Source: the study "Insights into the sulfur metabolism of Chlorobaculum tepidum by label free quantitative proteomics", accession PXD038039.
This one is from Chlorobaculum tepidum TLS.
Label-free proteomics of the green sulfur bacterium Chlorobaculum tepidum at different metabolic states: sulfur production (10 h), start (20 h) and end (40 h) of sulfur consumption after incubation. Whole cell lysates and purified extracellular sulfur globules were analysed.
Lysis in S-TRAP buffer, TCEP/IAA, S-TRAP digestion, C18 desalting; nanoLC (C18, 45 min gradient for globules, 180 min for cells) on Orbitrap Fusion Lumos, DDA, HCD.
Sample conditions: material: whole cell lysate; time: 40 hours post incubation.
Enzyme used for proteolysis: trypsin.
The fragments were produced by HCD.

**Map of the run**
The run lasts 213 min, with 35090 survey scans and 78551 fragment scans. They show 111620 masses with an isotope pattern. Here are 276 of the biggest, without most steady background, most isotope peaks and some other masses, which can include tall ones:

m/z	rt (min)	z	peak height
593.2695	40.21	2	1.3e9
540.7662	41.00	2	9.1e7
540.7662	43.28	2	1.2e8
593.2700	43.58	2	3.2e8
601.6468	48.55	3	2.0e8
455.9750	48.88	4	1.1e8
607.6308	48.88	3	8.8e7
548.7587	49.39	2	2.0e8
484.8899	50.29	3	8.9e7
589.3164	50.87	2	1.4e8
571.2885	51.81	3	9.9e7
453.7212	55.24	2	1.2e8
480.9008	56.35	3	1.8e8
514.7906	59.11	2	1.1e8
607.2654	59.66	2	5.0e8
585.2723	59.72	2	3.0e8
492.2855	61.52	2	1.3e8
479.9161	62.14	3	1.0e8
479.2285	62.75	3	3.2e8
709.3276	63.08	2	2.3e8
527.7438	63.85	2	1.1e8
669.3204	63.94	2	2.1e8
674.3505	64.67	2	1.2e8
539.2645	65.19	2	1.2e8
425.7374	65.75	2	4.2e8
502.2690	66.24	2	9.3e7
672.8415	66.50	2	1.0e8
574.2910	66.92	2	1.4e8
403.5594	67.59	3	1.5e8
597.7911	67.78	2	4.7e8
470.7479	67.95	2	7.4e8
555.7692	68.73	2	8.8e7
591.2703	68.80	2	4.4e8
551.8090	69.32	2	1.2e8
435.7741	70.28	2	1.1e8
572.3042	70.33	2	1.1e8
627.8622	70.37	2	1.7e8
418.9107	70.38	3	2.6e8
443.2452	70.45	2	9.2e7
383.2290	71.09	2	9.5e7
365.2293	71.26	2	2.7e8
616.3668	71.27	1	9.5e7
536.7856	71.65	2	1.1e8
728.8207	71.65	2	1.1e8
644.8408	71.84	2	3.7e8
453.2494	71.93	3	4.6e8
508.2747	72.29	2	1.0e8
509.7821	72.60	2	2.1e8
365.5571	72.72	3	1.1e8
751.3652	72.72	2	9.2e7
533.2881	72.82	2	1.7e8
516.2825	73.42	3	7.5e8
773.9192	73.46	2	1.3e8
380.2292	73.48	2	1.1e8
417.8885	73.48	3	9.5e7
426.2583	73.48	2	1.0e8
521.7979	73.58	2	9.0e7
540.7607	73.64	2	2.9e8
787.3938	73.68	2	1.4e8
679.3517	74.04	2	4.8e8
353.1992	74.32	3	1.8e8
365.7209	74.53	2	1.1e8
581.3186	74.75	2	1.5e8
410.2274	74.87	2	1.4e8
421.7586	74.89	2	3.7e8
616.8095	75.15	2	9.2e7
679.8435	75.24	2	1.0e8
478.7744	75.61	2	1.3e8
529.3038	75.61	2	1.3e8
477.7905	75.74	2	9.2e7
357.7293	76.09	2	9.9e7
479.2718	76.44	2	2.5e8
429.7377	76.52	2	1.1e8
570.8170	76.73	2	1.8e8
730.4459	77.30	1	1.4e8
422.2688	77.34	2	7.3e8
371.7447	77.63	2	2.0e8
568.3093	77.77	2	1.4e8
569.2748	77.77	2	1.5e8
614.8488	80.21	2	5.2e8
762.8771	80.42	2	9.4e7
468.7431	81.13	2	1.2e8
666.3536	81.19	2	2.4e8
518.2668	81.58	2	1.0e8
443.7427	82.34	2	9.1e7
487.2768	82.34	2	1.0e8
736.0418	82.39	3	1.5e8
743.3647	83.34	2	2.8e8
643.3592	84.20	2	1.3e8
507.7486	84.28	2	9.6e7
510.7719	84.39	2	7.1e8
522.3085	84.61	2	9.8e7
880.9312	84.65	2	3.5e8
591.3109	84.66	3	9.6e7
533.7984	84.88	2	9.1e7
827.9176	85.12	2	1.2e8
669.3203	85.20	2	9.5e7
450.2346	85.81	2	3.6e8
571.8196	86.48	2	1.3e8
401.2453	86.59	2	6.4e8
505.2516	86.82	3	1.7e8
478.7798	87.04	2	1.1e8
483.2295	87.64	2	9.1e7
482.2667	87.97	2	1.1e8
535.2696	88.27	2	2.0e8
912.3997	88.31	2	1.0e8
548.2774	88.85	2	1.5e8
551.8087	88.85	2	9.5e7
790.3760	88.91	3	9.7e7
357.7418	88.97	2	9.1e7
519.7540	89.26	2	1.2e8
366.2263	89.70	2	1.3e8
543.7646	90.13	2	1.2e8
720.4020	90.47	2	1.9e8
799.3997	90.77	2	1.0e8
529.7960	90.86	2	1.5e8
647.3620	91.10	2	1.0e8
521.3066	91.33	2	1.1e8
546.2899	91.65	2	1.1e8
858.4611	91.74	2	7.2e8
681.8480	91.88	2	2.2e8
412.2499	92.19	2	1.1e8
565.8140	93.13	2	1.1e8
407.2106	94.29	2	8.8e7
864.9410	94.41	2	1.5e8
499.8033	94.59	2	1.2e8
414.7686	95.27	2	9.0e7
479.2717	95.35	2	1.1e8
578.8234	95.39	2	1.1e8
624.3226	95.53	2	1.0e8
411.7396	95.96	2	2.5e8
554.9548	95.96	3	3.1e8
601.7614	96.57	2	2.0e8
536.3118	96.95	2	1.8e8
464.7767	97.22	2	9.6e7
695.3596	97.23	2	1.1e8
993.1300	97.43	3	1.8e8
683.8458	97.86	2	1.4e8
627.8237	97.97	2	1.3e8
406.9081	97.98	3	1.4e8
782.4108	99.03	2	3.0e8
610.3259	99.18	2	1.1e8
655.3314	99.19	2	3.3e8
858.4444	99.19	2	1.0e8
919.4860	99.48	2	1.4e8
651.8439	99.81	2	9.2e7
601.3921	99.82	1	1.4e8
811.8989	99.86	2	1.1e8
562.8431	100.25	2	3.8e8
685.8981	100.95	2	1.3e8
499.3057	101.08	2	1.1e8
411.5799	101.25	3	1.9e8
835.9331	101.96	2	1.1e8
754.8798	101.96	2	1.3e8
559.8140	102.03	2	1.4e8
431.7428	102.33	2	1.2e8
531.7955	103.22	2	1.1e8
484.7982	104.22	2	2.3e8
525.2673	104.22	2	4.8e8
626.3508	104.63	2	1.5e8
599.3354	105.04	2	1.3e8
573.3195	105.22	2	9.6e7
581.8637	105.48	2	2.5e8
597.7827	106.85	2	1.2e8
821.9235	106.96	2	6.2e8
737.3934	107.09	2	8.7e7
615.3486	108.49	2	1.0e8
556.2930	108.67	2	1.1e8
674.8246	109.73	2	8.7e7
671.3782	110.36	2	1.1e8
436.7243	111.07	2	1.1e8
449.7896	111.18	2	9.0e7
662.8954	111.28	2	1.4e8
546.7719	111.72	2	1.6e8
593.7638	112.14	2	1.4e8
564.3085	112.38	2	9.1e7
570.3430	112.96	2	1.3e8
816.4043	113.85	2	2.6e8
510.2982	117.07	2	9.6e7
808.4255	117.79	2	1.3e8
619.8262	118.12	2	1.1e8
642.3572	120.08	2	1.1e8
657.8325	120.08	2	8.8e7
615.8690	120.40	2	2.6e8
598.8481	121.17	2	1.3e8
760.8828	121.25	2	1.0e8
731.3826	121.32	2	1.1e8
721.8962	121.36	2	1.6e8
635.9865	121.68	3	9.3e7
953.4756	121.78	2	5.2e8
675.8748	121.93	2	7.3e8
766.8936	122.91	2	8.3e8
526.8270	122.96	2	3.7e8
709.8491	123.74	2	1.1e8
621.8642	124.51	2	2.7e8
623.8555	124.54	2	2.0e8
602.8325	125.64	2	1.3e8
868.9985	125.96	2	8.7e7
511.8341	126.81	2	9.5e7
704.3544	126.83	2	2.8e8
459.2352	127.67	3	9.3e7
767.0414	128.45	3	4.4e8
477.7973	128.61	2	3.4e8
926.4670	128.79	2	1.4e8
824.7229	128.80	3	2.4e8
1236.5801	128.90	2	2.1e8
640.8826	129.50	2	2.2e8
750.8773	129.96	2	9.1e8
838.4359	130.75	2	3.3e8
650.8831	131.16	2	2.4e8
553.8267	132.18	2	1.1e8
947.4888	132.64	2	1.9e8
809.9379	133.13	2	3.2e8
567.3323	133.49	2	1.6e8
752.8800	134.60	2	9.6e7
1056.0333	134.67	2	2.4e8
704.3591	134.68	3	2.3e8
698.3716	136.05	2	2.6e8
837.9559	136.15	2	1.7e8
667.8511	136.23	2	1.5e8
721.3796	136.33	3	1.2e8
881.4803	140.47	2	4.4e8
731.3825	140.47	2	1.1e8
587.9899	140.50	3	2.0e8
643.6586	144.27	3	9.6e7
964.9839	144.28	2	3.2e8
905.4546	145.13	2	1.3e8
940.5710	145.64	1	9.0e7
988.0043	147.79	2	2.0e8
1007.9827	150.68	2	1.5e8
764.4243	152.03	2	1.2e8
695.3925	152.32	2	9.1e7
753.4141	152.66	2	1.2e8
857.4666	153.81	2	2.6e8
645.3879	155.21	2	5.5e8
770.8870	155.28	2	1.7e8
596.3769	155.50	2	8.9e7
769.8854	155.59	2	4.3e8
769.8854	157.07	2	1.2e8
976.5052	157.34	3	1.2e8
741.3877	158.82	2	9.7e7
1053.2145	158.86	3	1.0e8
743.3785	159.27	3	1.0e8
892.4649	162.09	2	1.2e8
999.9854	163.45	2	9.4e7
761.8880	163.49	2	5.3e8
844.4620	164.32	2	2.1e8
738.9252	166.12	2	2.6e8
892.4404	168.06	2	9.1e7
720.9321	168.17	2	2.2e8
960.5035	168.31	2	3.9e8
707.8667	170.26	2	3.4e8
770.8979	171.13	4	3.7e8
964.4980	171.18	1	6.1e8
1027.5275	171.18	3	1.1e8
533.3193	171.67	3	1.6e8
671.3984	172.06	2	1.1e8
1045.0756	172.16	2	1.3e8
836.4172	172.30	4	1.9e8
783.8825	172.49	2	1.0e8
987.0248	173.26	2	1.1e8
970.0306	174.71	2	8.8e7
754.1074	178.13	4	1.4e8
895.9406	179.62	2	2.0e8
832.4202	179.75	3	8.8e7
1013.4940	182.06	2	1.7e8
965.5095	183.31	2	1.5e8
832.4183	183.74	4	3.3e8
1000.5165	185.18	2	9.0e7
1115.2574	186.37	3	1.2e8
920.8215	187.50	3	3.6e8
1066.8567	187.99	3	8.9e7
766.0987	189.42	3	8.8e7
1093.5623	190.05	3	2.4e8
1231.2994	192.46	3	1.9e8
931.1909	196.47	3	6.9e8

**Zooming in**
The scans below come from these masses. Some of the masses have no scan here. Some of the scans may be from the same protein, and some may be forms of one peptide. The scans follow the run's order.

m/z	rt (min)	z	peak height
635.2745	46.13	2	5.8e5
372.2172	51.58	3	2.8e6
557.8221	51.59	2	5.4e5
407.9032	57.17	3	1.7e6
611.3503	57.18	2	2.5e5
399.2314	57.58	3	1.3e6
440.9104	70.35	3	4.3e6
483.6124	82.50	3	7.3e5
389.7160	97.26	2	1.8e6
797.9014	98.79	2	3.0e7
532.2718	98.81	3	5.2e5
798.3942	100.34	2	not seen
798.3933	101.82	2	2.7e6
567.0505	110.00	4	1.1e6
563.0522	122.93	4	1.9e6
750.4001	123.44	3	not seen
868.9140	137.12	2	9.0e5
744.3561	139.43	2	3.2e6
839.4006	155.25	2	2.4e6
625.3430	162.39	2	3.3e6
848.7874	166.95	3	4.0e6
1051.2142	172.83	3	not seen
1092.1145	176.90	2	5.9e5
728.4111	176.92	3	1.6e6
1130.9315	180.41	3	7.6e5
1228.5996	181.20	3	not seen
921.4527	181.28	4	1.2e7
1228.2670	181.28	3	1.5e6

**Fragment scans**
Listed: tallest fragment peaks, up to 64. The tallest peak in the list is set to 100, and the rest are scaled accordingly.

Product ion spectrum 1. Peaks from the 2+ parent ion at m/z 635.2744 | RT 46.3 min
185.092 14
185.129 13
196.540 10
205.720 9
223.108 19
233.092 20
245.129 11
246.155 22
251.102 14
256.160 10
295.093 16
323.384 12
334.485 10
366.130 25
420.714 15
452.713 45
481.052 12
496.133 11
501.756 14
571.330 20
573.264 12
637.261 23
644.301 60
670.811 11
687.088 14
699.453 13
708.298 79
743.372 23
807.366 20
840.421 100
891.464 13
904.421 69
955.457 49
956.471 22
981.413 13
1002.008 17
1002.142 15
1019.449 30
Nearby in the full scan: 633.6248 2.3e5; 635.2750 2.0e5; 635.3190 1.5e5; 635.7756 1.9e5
Proposed peptide: no reliable match

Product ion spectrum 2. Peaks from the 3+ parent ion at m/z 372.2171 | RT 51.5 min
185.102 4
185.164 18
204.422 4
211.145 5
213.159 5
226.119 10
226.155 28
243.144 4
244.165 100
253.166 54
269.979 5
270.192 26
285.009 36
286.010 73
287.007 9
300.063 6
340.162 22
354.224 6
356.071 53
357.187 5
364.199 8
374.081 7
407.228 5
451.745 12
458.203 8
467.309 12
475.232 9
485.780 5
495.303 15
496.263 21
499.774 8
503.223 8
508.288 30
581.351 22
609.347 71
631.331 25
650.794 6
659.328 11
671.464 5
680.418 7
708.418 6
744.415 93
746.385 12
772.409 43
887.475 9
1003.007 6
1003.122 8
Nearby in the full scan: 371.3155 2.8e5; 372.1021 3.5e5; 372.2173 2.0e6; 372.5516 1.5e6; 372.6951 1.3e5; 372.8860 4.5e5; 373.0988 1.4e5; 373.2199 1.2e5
Proposed peptide: VLRPQNYPK 99%
From: TIGR00282 family metallophosphoesterase (CT0357, Q8KFG9)
Annotation:
mz,ion
185.164,a2
213.159,b2
226.155,y2-H2O
244.165,y2
340.162,internal PQN
407.228,y3
451.745,y7(2+)
495.303,internal LRPQ
496.263,internal RPQN
499.774,y8-NH3(2+)
503.223,internal PQNY
508.288,y8(2+)
680.418,a6
708.418,b6
746.385,y6

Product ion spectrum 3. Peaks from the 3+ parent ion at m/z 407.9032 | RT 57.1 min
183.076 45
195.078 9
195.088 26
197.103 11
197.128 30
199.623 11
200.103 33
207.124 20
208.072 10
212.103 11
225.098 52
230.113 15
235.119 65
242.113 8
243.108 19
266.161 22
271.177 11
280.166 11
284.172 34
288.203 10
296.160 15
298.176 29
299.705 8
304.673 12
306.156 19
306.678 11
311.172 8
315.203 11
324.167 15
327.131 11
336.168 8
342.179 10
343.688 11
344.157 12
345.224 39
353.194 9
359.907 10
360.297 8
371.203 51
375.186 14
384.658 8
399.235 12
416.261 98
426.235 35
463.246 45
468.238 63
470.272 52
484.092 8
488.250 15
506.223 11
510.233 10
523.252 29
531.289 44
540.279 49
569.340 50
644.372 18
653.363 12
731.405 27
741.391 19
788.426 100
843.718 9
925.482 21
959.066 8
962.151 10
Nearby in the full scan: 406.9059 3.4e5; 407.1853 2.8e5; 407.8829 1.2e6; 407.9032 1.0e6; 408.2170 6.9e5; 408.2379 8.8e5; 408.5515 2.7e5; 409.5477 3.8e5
Proposed peptide: PVTQNIVVSHK 99%
From: 30S ribosomal protein S1 (rpsA, Q8KFN4)
Annotation:
mz,ion
197.128,b2
266.161,y2-H2O
280.166,b3-H2O
284.172,y2
298.176,b3
306.156,internal VSH-H2O
324.167,internal VSH
344.157,internal TQN
353.194,y3-H2O
371.203,y3
426.235,b4
470.272,y4
523.252,b5-NH3
540.279,b5
569.340,y5
653.363,b6

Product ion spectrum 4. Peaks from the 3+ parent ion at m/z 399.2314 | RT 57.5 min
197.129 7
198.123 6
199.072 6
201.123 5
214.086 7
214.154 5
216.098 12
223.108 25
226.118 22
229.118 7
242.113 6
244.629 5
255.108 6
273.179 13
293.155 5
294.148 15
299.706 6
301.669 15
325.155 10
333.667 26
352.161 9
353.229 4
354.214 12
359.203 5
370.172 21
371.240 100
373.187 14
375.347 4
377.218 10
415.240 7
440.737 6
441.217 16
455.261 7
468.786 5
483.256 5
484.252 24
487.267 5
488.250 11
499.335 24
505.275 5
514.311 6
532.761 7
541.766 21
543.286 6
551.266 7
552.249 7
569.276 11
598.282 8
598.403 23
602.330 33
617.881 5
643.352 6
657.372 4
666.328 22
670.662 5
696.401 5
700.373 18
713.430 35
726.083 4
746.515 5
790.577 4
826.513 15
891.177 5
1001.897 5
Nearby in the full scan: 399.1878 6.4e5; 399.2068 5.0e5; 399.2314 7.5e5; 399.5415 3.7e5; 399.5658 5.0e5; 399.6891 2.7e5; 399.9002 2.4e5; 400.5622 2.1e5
Proposed peptide: PGSQIDVKPVR 99%
From: 30S ribosomal protein S1 (rpsA, Q8KFN4)
Annotation:
mz,ion
242.113,b3
299.706,y5(2+)
352.161,b4-H2O
353.229,y3-H2O
354.214,y3-NH3
370.172,b4
371.240,y3
455.261,a5
468.786,y8-H2O(2+)
483.256,b5
499.335,y4
598.282,b6
598.403,y5
696.401,y6-NH3
713.430,y6
826.513,y7

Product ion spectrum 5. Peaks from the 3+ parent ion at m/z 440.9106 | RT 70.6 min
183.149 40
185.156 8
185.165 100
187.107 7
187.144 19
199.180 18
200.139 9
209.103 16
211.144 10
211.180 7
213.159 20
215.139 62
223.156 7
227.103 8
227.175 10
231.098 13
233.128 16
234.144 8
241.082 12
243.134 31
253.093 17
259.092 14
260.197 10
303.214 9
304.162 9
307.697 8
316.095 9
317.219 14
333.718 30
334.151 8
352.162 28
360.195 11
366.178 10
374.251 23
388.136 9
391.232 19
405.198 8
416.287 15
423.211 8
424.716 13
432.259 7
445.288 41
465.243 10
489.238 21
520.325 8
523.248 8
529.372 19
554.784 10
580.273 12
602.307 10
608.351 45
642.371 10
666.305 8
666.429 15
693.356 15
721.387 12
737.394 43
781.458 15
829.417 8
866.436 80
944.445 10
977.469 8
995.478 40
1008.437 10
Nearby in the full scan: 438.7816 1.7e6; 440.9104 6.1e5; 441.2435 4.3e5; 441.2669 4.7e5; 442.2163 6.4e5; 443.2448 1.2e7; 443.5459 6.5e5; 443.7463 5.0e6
Proposed peptide: VILEEEYAAKR 99%
From: 30S ribosomal protein S1 (rpsA, Q8KFN4)
Annotation:
mz,ion
185.165,a2
199.180,internal IL-CO
200.139,internal AK
213.159,b2
215.139,internal LE-CO
227.175,internal IL
231.098,internal EE-CO
241.082,internal EE-H2O
243.134,internal LE
259.092,internal EE
303.214,y2
360.195,y6-H2O(2+)
374.251,y3
388.136,internal EEE
424.716,y7-H2O(2+)
445.288,y4
489.238,y8-H2O(2+)
554.784,y9(2+)
608.351,y5
737.394,y6
866.436,y7
977.469,y8-H2O
995.478,y8
Probably co-isolated: VDHLVGLK/2 at m/z 440.77, with y2 260.197, y3 317.219, b3 352.162, y4 416.287, b4 465.243, y5 529.372, y6 666.429, y7 781.458

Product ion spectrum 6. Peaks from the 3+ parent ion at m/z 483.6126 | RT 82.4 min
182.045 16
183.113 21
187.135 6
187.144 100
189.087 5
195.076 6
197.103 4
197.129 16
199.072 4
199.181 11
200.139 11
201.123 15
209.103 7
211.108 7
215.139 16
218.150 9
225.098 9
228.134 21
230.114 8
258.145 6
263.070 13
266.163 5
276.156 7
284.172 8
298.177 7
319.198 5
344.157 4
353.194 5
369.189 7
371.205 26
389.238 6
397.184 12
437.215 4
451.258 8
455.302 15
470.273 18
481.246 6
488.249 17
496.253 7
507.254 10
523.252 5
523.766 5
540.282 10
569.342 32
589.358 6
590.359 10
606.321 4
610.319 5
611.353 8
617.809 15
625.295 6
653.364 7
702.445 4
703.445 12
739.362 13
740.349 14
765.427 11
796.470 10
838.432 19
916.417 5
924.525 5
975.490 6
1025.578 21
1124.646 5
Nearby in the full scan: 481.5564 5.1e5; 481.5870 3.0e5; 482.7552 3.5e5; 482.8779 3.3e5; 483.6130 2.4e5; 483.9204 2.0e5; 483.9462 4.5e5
Compared with scan 3, the neutral mass is about 227.13 Da heavier. Shared peaks include that scan's y2, y3, y4 and y5. Moved by the same mass: scan 3's b4 to 653.364 (b6 here).
Proposed peptide: INPVTQNIVVSHK 99%
From: 30S ribosomal protein S1 (rpsA, Q8KFN4)
Annotation:
mz,ion
200.139,a2
211.108,b2-NH3
228.134,b2
266.163,y2-H2O
284.172,y2
298.177,internal PVT
344.157,internal TQN
353.194,y3-H2O
371.205,y3
470.273,y4
540.282,internal PVTQN
569.342,y5
611.353,y11(2+)
653.364,b6
796.470,y7
924.525,y8
1025.578,y9
1124.646,y10

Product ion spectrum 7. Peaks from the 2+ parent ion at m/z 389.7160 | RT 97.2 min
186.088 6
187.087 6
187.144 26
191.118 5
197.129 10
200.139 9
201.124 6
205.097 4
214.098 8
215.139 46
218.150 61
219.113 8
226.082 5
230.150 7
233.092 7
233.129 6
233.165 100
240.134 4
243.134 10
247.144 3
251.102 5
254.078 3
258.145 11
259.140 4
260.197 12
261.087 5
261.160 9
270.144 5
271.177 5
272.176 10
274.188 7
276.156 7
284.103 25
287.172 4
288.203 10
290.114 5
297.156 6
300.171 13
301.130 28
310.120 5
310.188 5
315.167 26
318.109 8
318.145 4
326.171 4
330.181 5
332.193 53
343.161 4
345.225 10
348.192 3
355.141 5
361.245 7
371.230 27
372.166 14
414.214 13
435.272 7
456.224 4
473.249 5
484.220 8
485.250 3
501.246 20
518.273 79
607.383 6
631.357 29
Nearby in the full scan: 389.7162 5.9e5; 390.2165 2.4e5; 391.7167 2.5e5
Proposed peptide: unassigned

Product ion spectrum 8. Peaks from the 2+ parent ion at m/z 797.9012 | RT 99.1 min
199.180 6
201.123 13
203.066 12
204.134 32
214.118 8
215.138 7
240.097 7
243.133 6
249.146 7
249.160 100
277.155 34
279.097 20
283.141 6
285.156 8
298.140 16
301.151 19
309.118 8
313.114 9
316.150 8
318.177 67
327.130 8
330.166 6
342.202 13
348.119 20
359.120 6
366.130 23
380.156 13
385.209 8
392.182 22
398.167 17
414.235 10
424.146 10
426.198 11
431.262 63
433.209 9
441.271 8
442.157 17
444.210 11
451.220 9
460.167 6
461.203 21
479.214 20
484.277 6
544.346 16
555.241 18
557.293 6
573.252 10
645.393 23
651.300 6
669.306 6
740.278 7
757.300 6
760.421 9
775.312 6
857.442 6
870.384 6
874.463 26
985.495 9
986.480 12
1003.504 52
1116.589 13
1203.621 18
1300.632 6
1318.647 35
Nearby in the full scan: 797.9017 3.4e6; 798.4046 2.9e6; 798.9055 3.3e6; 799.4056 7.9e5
Proposed peptide: IYDSIENDTIINGK 99%
From: 30S ribosomal protein S1 (rpsA, Q8KFN4)
Annotation:
mz,ion
201.123,internal SI
203.066,internal DS
204.134,y2
215.138,internal TI
243.133,internal IE
249.160,a2
277.155,b2
279.097,internal YD
285.156,internal ING
298.140,internal DSI-H2O
301.151,y3-NH3
316.150,internal DSI
318.177,y3
330.166,internal SIE
348.119,internal YDS-H2O
359.120,internal END
366.130,internal YDS
392.182,b3
414.235,y4-NH3
431.262,y4
444.210,internal SIEN
451.220,a4
460.167,internal ENDT
461.203,b4-H2O
479.214,b4
544.346,y5
645.393,y6
760.421,y7
857.442,y8-NH3
874.463,y8
985.495,y9-H2O
986.480,y9-NH3
1003.504,y9
1116.589,y10
1203.621,y11
1300.632,y12-H2O
1318.647,y12

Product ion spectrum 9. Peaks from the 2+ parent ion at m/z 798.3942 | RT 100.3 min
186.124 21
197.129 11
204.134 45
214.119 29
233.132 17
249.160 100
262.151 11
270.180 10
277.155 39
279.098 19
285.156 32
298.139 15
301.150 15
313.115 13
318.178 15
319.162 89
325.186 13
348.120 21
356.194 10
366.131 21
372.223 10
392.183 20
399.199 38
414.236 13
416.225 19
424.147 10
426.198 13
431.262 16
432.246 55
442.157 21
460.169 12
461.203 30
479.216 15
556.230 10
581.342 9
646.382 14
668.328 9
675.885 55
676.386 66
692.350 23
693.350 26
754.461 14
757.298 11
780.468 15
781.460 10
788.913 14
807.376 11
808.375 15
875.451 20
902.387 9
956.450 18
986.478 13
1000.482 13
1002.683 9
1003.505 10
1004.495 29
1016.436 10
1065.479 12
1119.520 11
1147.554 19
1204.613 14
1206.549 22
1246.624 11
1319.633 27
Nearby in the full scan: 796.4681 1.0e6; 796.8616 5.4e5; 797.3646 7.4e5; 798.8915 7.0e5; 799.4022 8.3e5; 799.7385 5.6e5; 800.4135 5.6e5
Compared with scan 8, the neutral mass is about 0.99 Da heavier. Shared peaks include scan 8's b2, b3, b4 and y2. Shifted by that mass: scan 8's y3 to 319.162, y4 to 432.246, y6 to 646.382, y8 to 875.451, y9 to 1004.495.
Proposed peptide: IYDSIENDTIIN[+0.9840]GK 95%
From: 30S ribosomal protein S1 (rpsA, Q8KFN4)
Annotation:
mz,ion
186.124,y2-H2O
204.134,y2
249.160,a2
277.155,b2
301.150,y3-H2O
319.162,y3
348.120,internal YDS-H2O
366.131,internal YDS
392.183,b3
414.236,y4-H2O
432.246,y4
460.169,internal ENDT
461.203,b4-H2O
479.216,b4
646.382,y6
875.451,y8
986.478,y9-H2O
1004.495,y9
1204.613,y11
1319.633,y12

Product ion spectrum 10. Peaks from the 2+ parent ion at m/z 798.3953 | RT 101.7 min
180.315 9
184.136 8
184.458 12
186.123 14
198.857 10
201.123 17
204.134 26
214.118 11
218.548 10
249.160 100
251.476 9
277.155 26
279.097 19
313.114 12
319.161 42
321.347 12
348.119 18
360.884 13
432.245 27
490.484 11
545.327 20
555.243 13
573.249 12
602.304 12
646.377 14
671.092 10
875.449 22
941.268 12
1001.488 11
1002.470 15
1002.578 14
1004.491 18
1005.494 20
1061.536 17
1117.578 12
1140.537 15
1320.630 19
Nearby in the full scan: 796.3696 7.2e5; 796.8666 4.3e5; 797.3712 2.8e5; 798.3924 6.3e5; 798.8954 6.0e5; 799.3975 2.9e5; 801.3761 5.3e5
Same precursor as scan 9. Recurring here: scan 9's b2, y2, y3, y4, y6, y8 and y9.
Proposed peptide: IYDSIENDTIIN[+0.9840]GK 99%
From: 30S ribosomal protein S1 (rpsA, Q8KFN4)
Annotation:
mz,ion
186.123,y2-H2O
201.123,internal SI
204.134,y2
249.160,a2
277.155,b2
279.097,internal YD
319.161,y3
432.245,y4
545.327,y5
646.377,y6
875.449,y8
1004.491,y9
1005.494,y9 13C
1117.578,y10

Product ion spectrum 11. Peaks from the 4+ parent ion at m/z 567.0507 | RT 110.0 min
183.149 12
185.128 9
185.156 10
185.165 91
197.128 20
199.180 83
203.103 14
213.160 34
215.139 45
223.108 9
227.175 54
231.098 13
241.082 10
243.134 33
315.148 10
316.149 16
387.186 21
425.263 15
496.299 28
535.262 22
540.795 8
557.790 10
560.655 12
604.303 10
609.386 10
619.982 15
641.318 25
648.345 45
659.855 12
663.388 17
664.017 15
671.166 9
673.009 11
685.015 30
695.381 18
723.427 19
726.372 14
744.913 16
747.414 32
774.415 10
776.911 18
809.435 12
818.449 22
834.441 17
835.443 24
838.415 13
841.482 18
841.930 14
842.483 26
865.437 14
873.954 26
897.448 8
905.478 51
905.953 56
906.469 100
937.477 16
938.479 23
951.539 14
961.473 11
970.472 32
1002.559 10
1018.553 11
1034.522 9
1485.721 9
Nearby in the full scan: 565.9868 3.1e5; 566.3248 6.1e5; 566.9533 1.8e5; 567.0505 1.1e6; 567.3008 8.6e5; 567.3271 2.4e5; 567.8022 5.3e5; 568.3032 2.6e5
Proposed peptide: VILEEEYAAKREEM[+15.9949]LANIK 90%
From: 30S ribosomal protein S1 (rpsA, Q8KFN4)
Annotation:
mz,ion
185.165,a2
213.160,b2
604.303,y15(3+)
659.855,y11(2+)
685.015,y17(3+)
695.381,y12(2+)
744.913,y13-CH4SO(2+)
776.911,y13(2+)
834.441,y7
873.954,y15-CH4SO(2+)
897.448,y15-NH3(2+)
905.953,y15(2+)
937.477,b16-H2O(2+)
938.479,y16-CH4SO(2+)
961.473,y16-H2O(2+)
970.472,y16(2+)

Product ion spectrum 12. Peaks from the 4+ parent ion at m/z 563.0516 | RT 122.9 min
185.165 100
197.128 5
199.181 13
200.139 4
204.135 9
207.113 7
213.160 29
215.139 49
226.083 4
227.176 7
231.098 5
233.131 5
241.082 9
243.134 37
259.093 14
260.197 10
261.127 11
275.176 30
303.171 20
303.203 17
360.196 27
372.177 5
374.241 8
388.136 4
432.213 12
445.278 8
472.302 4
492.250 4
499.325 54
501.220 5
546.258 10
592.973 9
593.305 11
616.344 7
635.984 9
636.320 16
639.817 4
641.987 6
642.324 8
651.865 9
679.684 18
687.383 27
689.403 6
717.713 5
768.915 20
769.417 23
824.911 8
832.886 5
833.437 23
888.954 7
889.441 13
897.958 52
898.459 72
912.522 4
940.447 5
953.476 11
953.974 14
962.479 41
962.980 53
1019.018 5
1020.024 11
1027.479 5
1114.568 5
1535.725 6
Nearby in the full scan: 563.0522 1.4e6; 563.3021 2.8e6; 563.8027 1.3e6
Compared with scan 11, this peptide measures about 16.00 Da lighter. The peaks in common include that scan's b2. Moved by the same mass, divided by the ion's charge: scan 11's y12(2+) to 687.383, y13(2+) to 768.915, y15(2+) to 897.958, y16(2+) to 962.479, y17(3+) to 679.684.
Proposed peptide: VILEEEYAAKREEMLANIK 99%
From: 30S ribosomal protein S1 (rpsA, Q8KFN4)
Annotation:
mz,ion
185.165,a2
199.181,internal IL-CO
200.139,internal AK
213.160,b2
215.139,internal LE-CO
227.176,internal IL
231.098,internal EE-CO
241.082,internal EE-H2O
243.134,internal LE
259.093,internal EE
260.197,y2
372.177,internal LEE
374.241,y3
388.136,internal EEE
445.278,y4
501.220,internal LEEE
616.344,y10(2+)
641.987,y16(3+)
642.324,y16(3+) 13C
679.684,y17(3+)
687.383,y12(2+)
689.403,y6
768.915,y13(2+)
769.417,y13(2+) 13C
833.437,y14(2+)
888.954,y15-H2O(2+)
889.441,y15-NH3(2+)
897.958,y15(2+)
898.459,y15(2+) 13C
953.476,y16-H2O(2+)
953.974,y16-NH3(2+)
962.479,y16(2+)
962.980,y16(2+) 13C
1019.018,y17(2+)

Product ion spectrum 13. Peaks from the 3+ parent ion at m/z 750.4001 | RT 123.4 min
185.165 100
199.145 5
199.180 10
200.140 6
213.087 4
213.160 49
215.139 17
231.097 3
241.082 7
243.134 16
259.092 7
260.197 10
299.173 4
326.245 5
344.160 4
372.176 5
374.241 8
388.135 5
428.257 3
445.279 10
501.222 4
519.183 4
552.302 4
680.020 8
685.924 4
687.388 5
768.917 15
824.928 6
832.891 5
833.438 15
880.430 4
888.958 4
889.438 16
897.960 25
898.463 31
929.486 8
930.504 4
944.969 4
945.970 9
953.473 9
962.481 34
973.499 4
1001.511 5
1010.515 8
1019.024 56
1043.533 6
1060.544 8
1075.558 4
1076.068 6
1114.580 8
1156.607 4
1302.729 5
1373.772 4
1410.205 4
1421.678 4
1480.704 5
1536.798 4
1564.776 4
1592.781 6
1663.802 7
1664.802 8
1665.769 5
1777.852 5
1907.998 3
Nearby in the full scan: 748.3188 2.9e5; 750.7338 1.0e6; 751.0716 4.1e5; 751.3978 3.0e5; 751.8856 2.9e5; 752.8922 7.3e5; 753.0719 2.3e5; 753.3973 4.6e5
The same neutral mass as scan 12, in a different charge state. Shared peaks include scan 12's y3, y4, y12(2+), y13(2+), y14(2+), y15(2+), y16(2+) and y17(2+).
Proposed peptide: VILEEEYAAKREEMLANIK 99%
From: 30S ribosomal protein S1 (rpsA, Q8KFN4)
Annotation:
mz,ion
185.165,a2
200.140,internal AK
213.160,b2
215.139,internal LE-CO
231.097,internal EE-CO
241.082,internal EE-H2O
243.134,internal LE
259.092,internal EE
260.197,y2
299.173,internal LAN
326.245,b3
372.176,internal LEE
374.241,y3
388.135,internal EEE
428.257,y4-NH3
445.279,y4
501.222,internal LEEE
552.302,y9(2+)
687.388,y12(2+)
768.917,y13(2+)
824.928,y14-NH3(2+)
833.438,y14(2+)
888.958,y15-H2O(2+)
889.438,y15-NH3(2+)
897.960,y15(2+)
898.463,y15(2+) 13C
929.486,y8-H2O
953.473,y16-H2O(2+)
962.481,y16(2+)
1010.515,y17-NH3(2+)
1019.024,y17(2+)
1043.533,b18-NH3(2+)
1075.558,y18(2+)
1076.068,y18(2+) 13C
1302.729,b11
1373.772,y12

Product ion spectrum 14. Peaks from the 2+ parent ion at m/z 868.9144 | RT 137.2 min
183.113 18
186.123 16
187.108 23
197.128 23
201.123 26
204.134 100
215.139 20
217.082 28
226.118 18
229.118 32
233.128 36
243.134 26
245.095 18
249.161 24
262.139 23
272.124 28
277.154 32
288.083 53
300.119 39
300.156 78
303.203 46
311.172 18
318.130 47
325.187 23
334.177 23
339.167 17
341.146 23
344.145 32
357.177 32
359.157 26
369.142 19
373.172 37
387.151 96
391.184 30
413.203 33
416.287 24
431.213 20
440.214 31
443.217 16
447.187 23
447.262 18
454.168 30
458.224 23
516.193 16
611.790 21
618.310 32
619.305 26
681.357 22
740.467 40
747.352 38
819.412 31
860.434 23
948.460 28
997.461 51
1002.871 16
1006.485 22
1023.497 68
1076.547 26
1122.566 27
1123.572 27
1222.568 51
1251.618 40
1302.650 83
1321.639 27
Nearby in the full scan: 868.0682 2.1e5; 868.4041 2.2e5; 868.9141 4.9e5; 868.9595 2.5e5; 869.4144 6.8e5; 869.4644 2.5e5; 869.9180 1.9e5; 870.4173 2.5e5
Proposed peptide: VGDDVEVYLENIEDK 99%
From: 30S ribosomal protein S1 (rpsA, Q8KFN4)
Annotation:
mz,ion
262.139,y2
272.124,b3
288.083,internal GDD
339.167,internal LEN-H2O
344.145,internal DVE
357.177,internal LEN
359.157,a4
369.142,b4-H2O
373.172,y3-H2O
387.151,b4
391.184,y3
443.217,internal DVEV
618.310,y5
747.352,y6
860.434,y7
1023.497,y8
1122.566,y9
1123.572,y9 13C
1251.618,y10

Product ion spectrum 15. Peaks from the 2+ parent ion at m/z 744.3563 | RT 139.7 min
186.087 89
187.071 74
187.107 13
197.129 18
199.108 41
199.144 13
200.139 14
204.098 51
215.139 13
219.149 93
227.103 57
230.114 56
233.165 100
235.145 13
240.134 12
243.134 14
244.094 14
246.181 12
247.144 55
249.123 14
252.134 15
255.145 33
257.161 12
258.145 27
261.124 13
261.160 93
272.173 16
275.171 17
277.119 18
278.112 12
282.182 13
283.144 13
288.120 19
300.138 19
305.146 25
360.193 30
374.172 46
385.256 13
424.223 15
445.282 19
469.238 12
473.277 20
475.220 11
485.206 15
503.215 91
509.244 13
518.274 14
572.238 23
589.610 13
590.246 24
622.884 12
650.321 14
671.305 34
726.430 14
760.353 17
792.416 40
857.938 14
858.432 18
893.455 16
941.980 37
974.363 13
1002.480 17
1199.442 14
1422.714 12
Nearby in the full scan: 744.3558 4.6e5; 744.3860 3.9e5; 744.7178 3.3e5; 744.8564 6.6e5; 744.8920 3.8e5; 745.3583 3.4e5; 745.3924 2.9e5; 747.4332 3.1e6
Proposed peptide: IFYPEFESVATQG 90%
From: TIGR00282 family metallophosphoesterase (CT0357, Q8KFG9)
Annotation:
mz,ion
186.087,y2-H2O
187.071,y2-NH3
204.098,y2
233.165,a2
240.134,internal SVA-H2O
258.145,internal SVA
261.160,b2
288.120,y3-NH3
305.146,y3
374.172,internal PEF
424.223,b3
503.215,internal PEFE
590.246,internal PEFES
650.321,b5

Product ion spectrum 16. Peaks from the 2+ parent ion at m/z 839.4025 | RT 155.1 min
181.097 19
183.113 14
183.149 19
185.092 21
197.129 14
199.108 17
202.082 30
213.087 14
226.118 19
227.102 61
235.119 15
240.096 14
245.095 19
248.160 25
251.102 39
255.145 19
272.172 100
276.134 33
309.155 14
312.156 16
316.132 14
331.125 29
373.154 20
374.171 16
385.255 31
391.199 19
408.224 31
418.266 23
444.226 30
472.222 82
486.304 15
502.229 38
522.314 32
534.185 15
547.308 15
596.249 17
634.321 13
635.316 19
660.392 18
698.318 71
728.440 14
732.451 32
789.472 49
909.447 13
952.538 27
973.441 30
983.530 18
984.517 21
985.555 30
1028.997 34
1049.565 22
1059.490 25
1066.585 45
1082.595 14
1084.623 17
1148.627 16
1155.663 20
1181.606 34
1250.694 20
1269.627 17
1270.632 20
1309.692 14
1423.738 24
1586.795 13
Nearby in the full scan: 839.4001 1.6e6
Proposed peptide: unidentified
Some peaks fit a peptide that may have been co-isolated: M[+15.9949]PAGVPEFQIFPSM[+15.9949]SDYNKDNYGPIHIPR/4 at m/z 838.90, with b2 245.095, y2 272.172, b3 316.132, b4 373.154, y3 385.255, b5 472.222, y4 522.314, b7 698.318, y6 732.451, y7 789.472, y8 952.538, b9 973.441, y9 1066.585, y10 1181.606, y11 1309.692, y12 1423.738

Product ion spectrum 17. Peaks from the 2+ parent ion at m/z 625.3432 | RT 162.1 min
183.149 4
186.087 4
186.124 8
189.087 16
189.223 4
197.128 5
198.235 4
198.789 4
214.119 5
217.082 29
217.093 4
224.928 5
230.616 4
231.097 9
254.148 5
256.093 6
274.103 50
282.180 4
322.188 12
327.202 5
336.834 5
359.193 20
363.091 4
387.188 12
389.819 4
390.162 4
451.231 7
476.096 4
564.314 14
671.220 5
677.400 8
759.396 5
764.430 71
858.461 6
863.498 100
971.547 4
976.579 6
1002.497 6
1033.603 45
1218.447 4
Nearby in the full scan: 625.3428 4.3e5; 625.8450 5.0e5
Proposed peptide: SEGIVSLLEFR 99%
From: 30S ribosomal protein S1 (rpsA, Q8KFN4)
Annotation:
mz,ion
189.087,a2
217.082,b2
256.093,b3-H2O
274.103,b3
322.188,y2
359.193,a4
387.188,b4
451.231,y3
564.314,y4
677.400,y5
764.430,y6
863.498,y7
976.579,y8
1033.603,y9

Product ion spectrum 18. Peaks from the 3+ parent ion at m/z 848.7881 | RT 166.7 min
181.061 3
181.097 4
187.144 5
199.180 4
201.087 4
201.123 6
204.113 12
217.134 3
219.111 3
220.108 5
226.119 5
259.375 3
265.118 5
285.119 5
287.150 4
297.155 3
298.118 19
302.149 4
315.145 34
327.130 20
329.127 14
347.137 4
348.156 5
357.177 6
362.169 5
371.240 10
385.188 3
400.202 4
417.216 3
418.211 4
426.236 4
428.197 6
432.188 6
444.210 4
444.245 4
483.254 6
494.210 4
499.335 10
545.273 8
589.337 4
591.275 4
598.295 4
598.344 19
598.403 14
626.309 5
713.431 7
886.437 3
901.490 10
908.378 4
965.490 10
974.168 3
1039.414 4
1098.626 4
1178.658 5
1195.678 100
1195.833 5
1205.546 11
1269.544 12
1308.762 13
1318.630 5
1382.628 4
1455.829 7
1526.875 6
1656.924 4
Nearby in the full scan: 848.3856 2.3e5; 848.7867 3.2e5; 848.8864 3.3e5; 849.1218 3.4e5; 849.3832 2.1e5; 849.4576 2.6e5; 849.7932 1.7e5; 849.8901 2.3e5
Against scan 4, this peptide measures about 1348.67 Da heavier. The peaks in common include scan 4's y3, y4, y5 and y6.
Proposed peptide: GGMTVSLSGVEAFLPGSQIDVKPVR 90%
From: 30S ribosomal protein S1 (rpsA, Q8KFN4)
Annotation:
mz,ion
201.087,internal EA
201.123,internal TV
219.111,internal AF
329.127,b4-H2O
347.137,b4
348.156,internal EAF
357.177,internal QID
371.240,y3
428.197,b5-H2O
444.210,internal SQID
483.254,internal PGSQI
499.335,y4
589.337,y11-H2O(2+)
598.344,y11(2+)
598.403,y5
713.431,y6
1098.626,y10
1178.658,y11-NH3
1195.678,y11
1308.762,y12
1455.829,y13
1526.875,y14
Probably co-isolated: WQLPTYSEM[+15.9949]LFEH/2 at m/z 848.89, with y2 285.119, b2 315.145, y3 432.188, y4 545.273, y7 908.378, y10 1269.544, y11 1382.628

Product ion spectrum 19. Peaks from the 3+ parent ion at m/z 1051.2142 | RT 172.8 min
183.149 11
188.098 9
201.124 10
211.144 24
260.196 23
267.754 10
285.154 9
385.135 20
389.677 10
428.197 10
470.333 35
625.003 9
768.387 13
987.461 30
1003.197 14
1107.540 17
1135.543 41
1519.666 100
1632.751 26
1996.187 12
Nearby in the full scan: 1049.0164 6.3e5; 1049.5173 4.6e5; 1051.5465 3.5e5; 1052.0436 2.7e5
Proposed peptide: not identified

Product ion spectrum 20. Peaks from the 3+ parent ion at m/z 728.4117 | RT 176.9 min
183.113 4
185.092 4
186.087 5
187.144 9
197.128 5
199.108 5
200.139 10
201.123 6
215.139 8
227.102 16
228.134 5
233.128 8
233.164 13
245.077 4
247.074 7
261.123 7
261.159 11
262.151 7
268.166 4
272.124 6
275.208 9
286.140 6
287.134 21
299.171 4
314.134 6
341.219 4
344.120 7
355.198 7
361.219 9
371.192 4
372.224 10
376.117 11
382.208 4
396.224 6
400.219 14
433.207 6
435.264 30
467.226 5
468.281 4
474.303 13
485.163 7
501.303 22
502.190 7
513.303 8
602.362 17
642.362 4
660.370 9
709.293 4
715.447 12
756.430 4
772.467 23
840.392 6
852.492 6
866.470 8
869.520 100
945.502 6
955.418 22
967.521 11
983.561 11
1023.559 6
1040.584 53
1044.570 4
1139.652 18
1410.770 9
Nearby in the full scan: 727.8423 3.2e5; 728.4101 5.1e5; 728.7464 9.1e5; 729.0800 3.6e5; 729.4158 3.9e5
Proposed peptide: TANILFIGDVVGNPGLQIVSR 99%
From: TIGR00282 family metallophosphoesterase (CT0357, Q8KFG9)
Annotation:
mz,ion
186.087,internal AN
200.139,internal NI-CO
228.134,internal NI
233.164,internal LF-CO
261.159,internal LF
262.151,y2
268.166,internal PGL
272.124,internal GDV
286.140,internal IGD
287.134,b3
299.171,internal ANI
341.219,internal NIL
361.219,y3
371.192,internal GDVV
372.224,a4
382.208,b4-H2O
396.224,internal PGLQ
400.219,b4
433.207,internal FIGD
435.264,y8(2+)
474.303,y4
513.303,b5
602.362,y5
642.362,b6-H2O
660.370,b6
715.447,y6
756.430,b7-NH3
772.467,y7
852.492,y8-NH3
869.520,y8
945.502,b9
983.561,y9
1023.559,y10-NH3
1040.584,y10
1044.570,b10
1139.652,y11
1410.770,y14

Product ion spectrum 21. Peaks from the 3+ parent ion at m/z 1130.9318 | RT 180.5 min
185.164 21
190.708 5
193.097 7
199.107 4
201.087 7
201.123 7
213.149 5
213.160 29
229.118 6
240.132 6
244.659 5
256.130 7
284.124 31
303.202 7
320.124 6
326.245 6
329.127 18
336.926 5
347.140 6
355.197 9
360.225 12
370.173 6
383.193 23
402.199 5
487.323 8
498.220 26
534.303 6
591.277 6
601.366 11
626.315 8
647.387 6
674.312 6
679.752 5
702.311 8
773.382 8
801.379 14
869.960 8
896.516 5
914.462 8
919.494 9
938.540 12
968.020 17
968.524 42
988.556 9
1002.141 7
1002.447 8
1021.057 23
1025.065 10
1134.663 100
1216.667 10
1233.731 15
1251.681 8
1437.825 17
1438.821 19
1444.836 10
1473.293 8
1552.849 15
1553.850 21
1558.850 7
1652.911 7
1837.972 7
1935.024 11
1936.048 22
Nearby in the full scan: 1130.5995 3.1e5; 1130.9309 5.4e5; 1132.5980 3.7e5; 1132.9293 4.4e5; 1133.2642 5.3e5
Proposed peptide: GGMTVSLSGVEAFLPGSQIDVKPVRDFDALVGK selected as M+1 60%
From: 30S ribosomal protein S1 (rpsA, Q8KFN4), if the peptide is right
Annotation:
mz,ion
303.202,y3
329.127,b4-H2O
347.140,b4
487.323,y5
1021.057,y19(2+)
1216.667,y11
1558.850,y14

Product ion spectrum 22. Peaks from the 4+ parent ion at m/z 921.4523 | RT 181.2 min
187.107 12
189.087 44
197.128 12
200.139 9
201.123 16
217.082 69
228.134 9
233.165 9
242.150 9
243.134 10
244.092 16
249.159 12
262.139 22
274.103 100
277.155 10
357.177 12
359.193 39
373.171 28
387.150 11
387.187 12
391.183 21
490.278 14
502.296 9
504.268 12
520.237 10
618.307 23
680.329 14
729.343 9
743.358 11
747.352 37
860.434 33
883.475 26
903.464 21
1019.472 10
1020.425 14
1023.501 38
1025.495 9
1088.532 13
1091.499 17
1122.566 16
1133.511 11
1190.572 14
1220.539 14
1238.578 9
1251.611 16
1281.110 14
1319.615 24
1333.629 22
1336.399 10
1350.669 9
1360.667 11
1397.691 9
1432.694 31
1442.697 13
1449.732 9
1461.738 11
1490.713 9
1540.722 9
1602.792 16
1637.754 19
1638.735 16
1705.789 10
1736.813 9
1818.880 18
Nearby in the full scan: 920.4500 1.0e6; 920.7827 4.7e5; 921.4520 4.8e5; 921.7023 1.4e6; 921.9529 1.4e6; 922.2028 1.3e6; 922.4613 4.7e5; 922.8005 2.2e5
Compared with scan 14, this peptide measures about 1945.97 Da heavier. Recurring here: that scan's y2, y3, y5, y6, y7, y8, y9 and y10.
Proposed peptide: SEGIVSLLEFRDDDEIKVGDDVEVYLENIEDK 99%
From: 30S ribosomal protein S1 (rpsA, Q8KFN4)
Annotation:
mz,ion
187.107,internal VS
189.087,a2
200.139,internal NI-CO
201.123,internal SL
217.082,b2
228.134,internal NI
243.134,internal LE
244.092,internal EN
249.159,internal YL-CO
262.139,y2
274.103,b3
277.155,internal YL
357.177,internal LEN
359.193,a4
373.171,y3-H2O
387.150,internal VGDD
387.187,b4
391.183,y3
504.268,y4
520.237,internal YLEN
618.307,y5
729.343,y6-H2O
747.352,y6
860.434,y7
1023.501,y8
1122.566,y9
1251.611,y10
1281.110,b23(2+)
1350.669,y11
1490.713,y25-NH3(2+)
1637.754,y14
1705.789,b15
1736.813,y15
1818.880,b16

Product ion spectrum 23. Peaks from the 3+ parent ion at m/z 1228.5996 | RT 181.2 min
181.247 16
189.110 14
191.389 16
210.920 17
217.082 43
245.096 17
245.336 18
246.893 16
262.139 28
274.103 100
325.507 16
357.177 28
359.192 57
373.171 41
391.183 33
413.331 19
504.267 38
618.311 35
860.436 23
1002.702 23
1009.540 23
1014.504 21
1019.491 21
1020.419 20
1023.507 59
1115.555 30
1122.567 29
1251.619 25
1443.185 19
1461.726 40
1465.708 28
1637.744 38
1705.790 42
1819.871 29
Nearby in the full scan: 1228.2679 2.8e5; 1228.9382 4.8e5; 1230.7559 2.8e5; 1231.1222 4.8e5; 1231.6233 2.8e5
Proposed peptide: SEGIVSLLEFRDDDEIKVGDDVEVYLENIEDK selected as M+1 90%
From: 30S ribosomal protein S1 (rpsA, Q8KFN4)
Annotation:
mz,ion
217.082,b2
262.139,y2
274.103,b3
357.177,internal LEN
373.171,y3-H2O
391.183,y3
504.267,y4
618.311,y5
860.436,y7
1023.507,y8
1122.567,y9
1251.619,y10
1461.726,b13
1465.708,y12
1637.744,y14
1705.790,b15

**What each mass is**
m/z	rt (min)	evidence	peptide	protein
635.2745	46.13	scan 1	unknown	-
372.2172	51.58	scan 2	VLRPQNYPK	TIGR00282 family metallophosphoesterase (Q8KFG9)
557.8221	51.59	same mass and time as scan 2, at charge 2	VLRPQNYPK	TIGR00282 family metallophosphoesterase (Q8KFG9)
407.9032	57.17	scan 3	PVTQNIVVSHK	rpsA
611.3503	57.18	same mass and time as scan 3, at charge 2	PVTQNIVVSHK	rpsA
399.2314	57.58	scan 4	PGSQIDVKPVR	rpsA
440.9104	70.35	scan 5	VILEEEYAAKR	rpsA
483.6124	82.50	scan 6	INPVTQNIVVSHK	rpsA
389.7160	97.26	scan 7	unknown	-
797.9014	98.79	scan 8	IYDSIENDTIINGK	rpsA
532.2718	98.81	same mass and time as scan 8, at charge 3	IYDSIENDTIINGK	rpsA
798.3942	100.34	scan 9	IYDSIENDTIIN[+0.9840]GK	rpsA
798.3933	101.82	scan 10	IYDSIENDTIIN[+0.9840]GK	rpsA
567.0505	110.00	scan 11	VILEEEYAAKREEM[+15.9949]LANIK	rpsA
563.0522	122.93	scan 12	VILEEEYAAKREEMLANIK	rpsA
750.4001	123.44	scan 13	VILEEEYAAKREEMLANIK	rpsA
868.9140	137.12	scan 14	VGDDVEVYLENIEDK	rpsA
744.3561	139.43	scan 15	IFYPEFESVATQG	TIGR00282 family metallophosphoesterase (Q8KFG9)
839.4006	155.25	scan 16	unknown	-
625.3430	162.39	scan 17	SEGIVSLLEFR	rpsA
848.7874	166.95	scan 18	GGMTVSLSGVEAFLPGSQIDVKPVR	rpsA
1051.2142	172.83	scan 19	unknown	-
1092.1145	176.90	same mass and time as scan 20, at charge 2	TANILFIGDVVGNPGLQIVSR	TIGR00282 family metallophosphoesterase (Q8KFG9)
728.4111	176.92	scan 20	TANILFIGDVVGNPGLQIVSR	TIGR00282 family metallophosphoesterase (Q8KFG9)
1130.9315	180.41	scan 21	GGMTVSLSGVEAFLPGSQIDVKPVRDFDALVGK selected as M+1 (uncertain)	rpsA, if the peptide is right
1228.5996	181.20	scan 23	SEGIVSLLEFRDDDEIKVGDDVEVYLENIEDK selected as M+1	rpsA
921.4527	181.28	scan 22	SEGIVSLLEFRDDDEIKVGDDVEVYLENIEDK	rpsA
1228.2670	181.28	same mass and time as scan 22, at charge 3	SEGIVSLLEFRDDDEIKVGDDVEVYLENIEDK	rpsA

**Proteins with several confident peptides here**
- Scans 2, 15 and 20: 3 peptides of TIGR00282 family metallophosphoesterase (CT0357, Q8KFG9). These scans cover residues 5-25, 90-98 and 261-273 of its 273 residues.
- Scans 3, 4, 5, 6, 8, 9, 10, 11, 12, 13, 14, 17, 18, 22 and 23: 10 peptides of 30S ribosomal protein S1 (rpsA, Q8KFN4). These scans cover residues 38-69, 89-102, 109-133 and 150-181 of its 550 residues. Scan 21 may belong here too.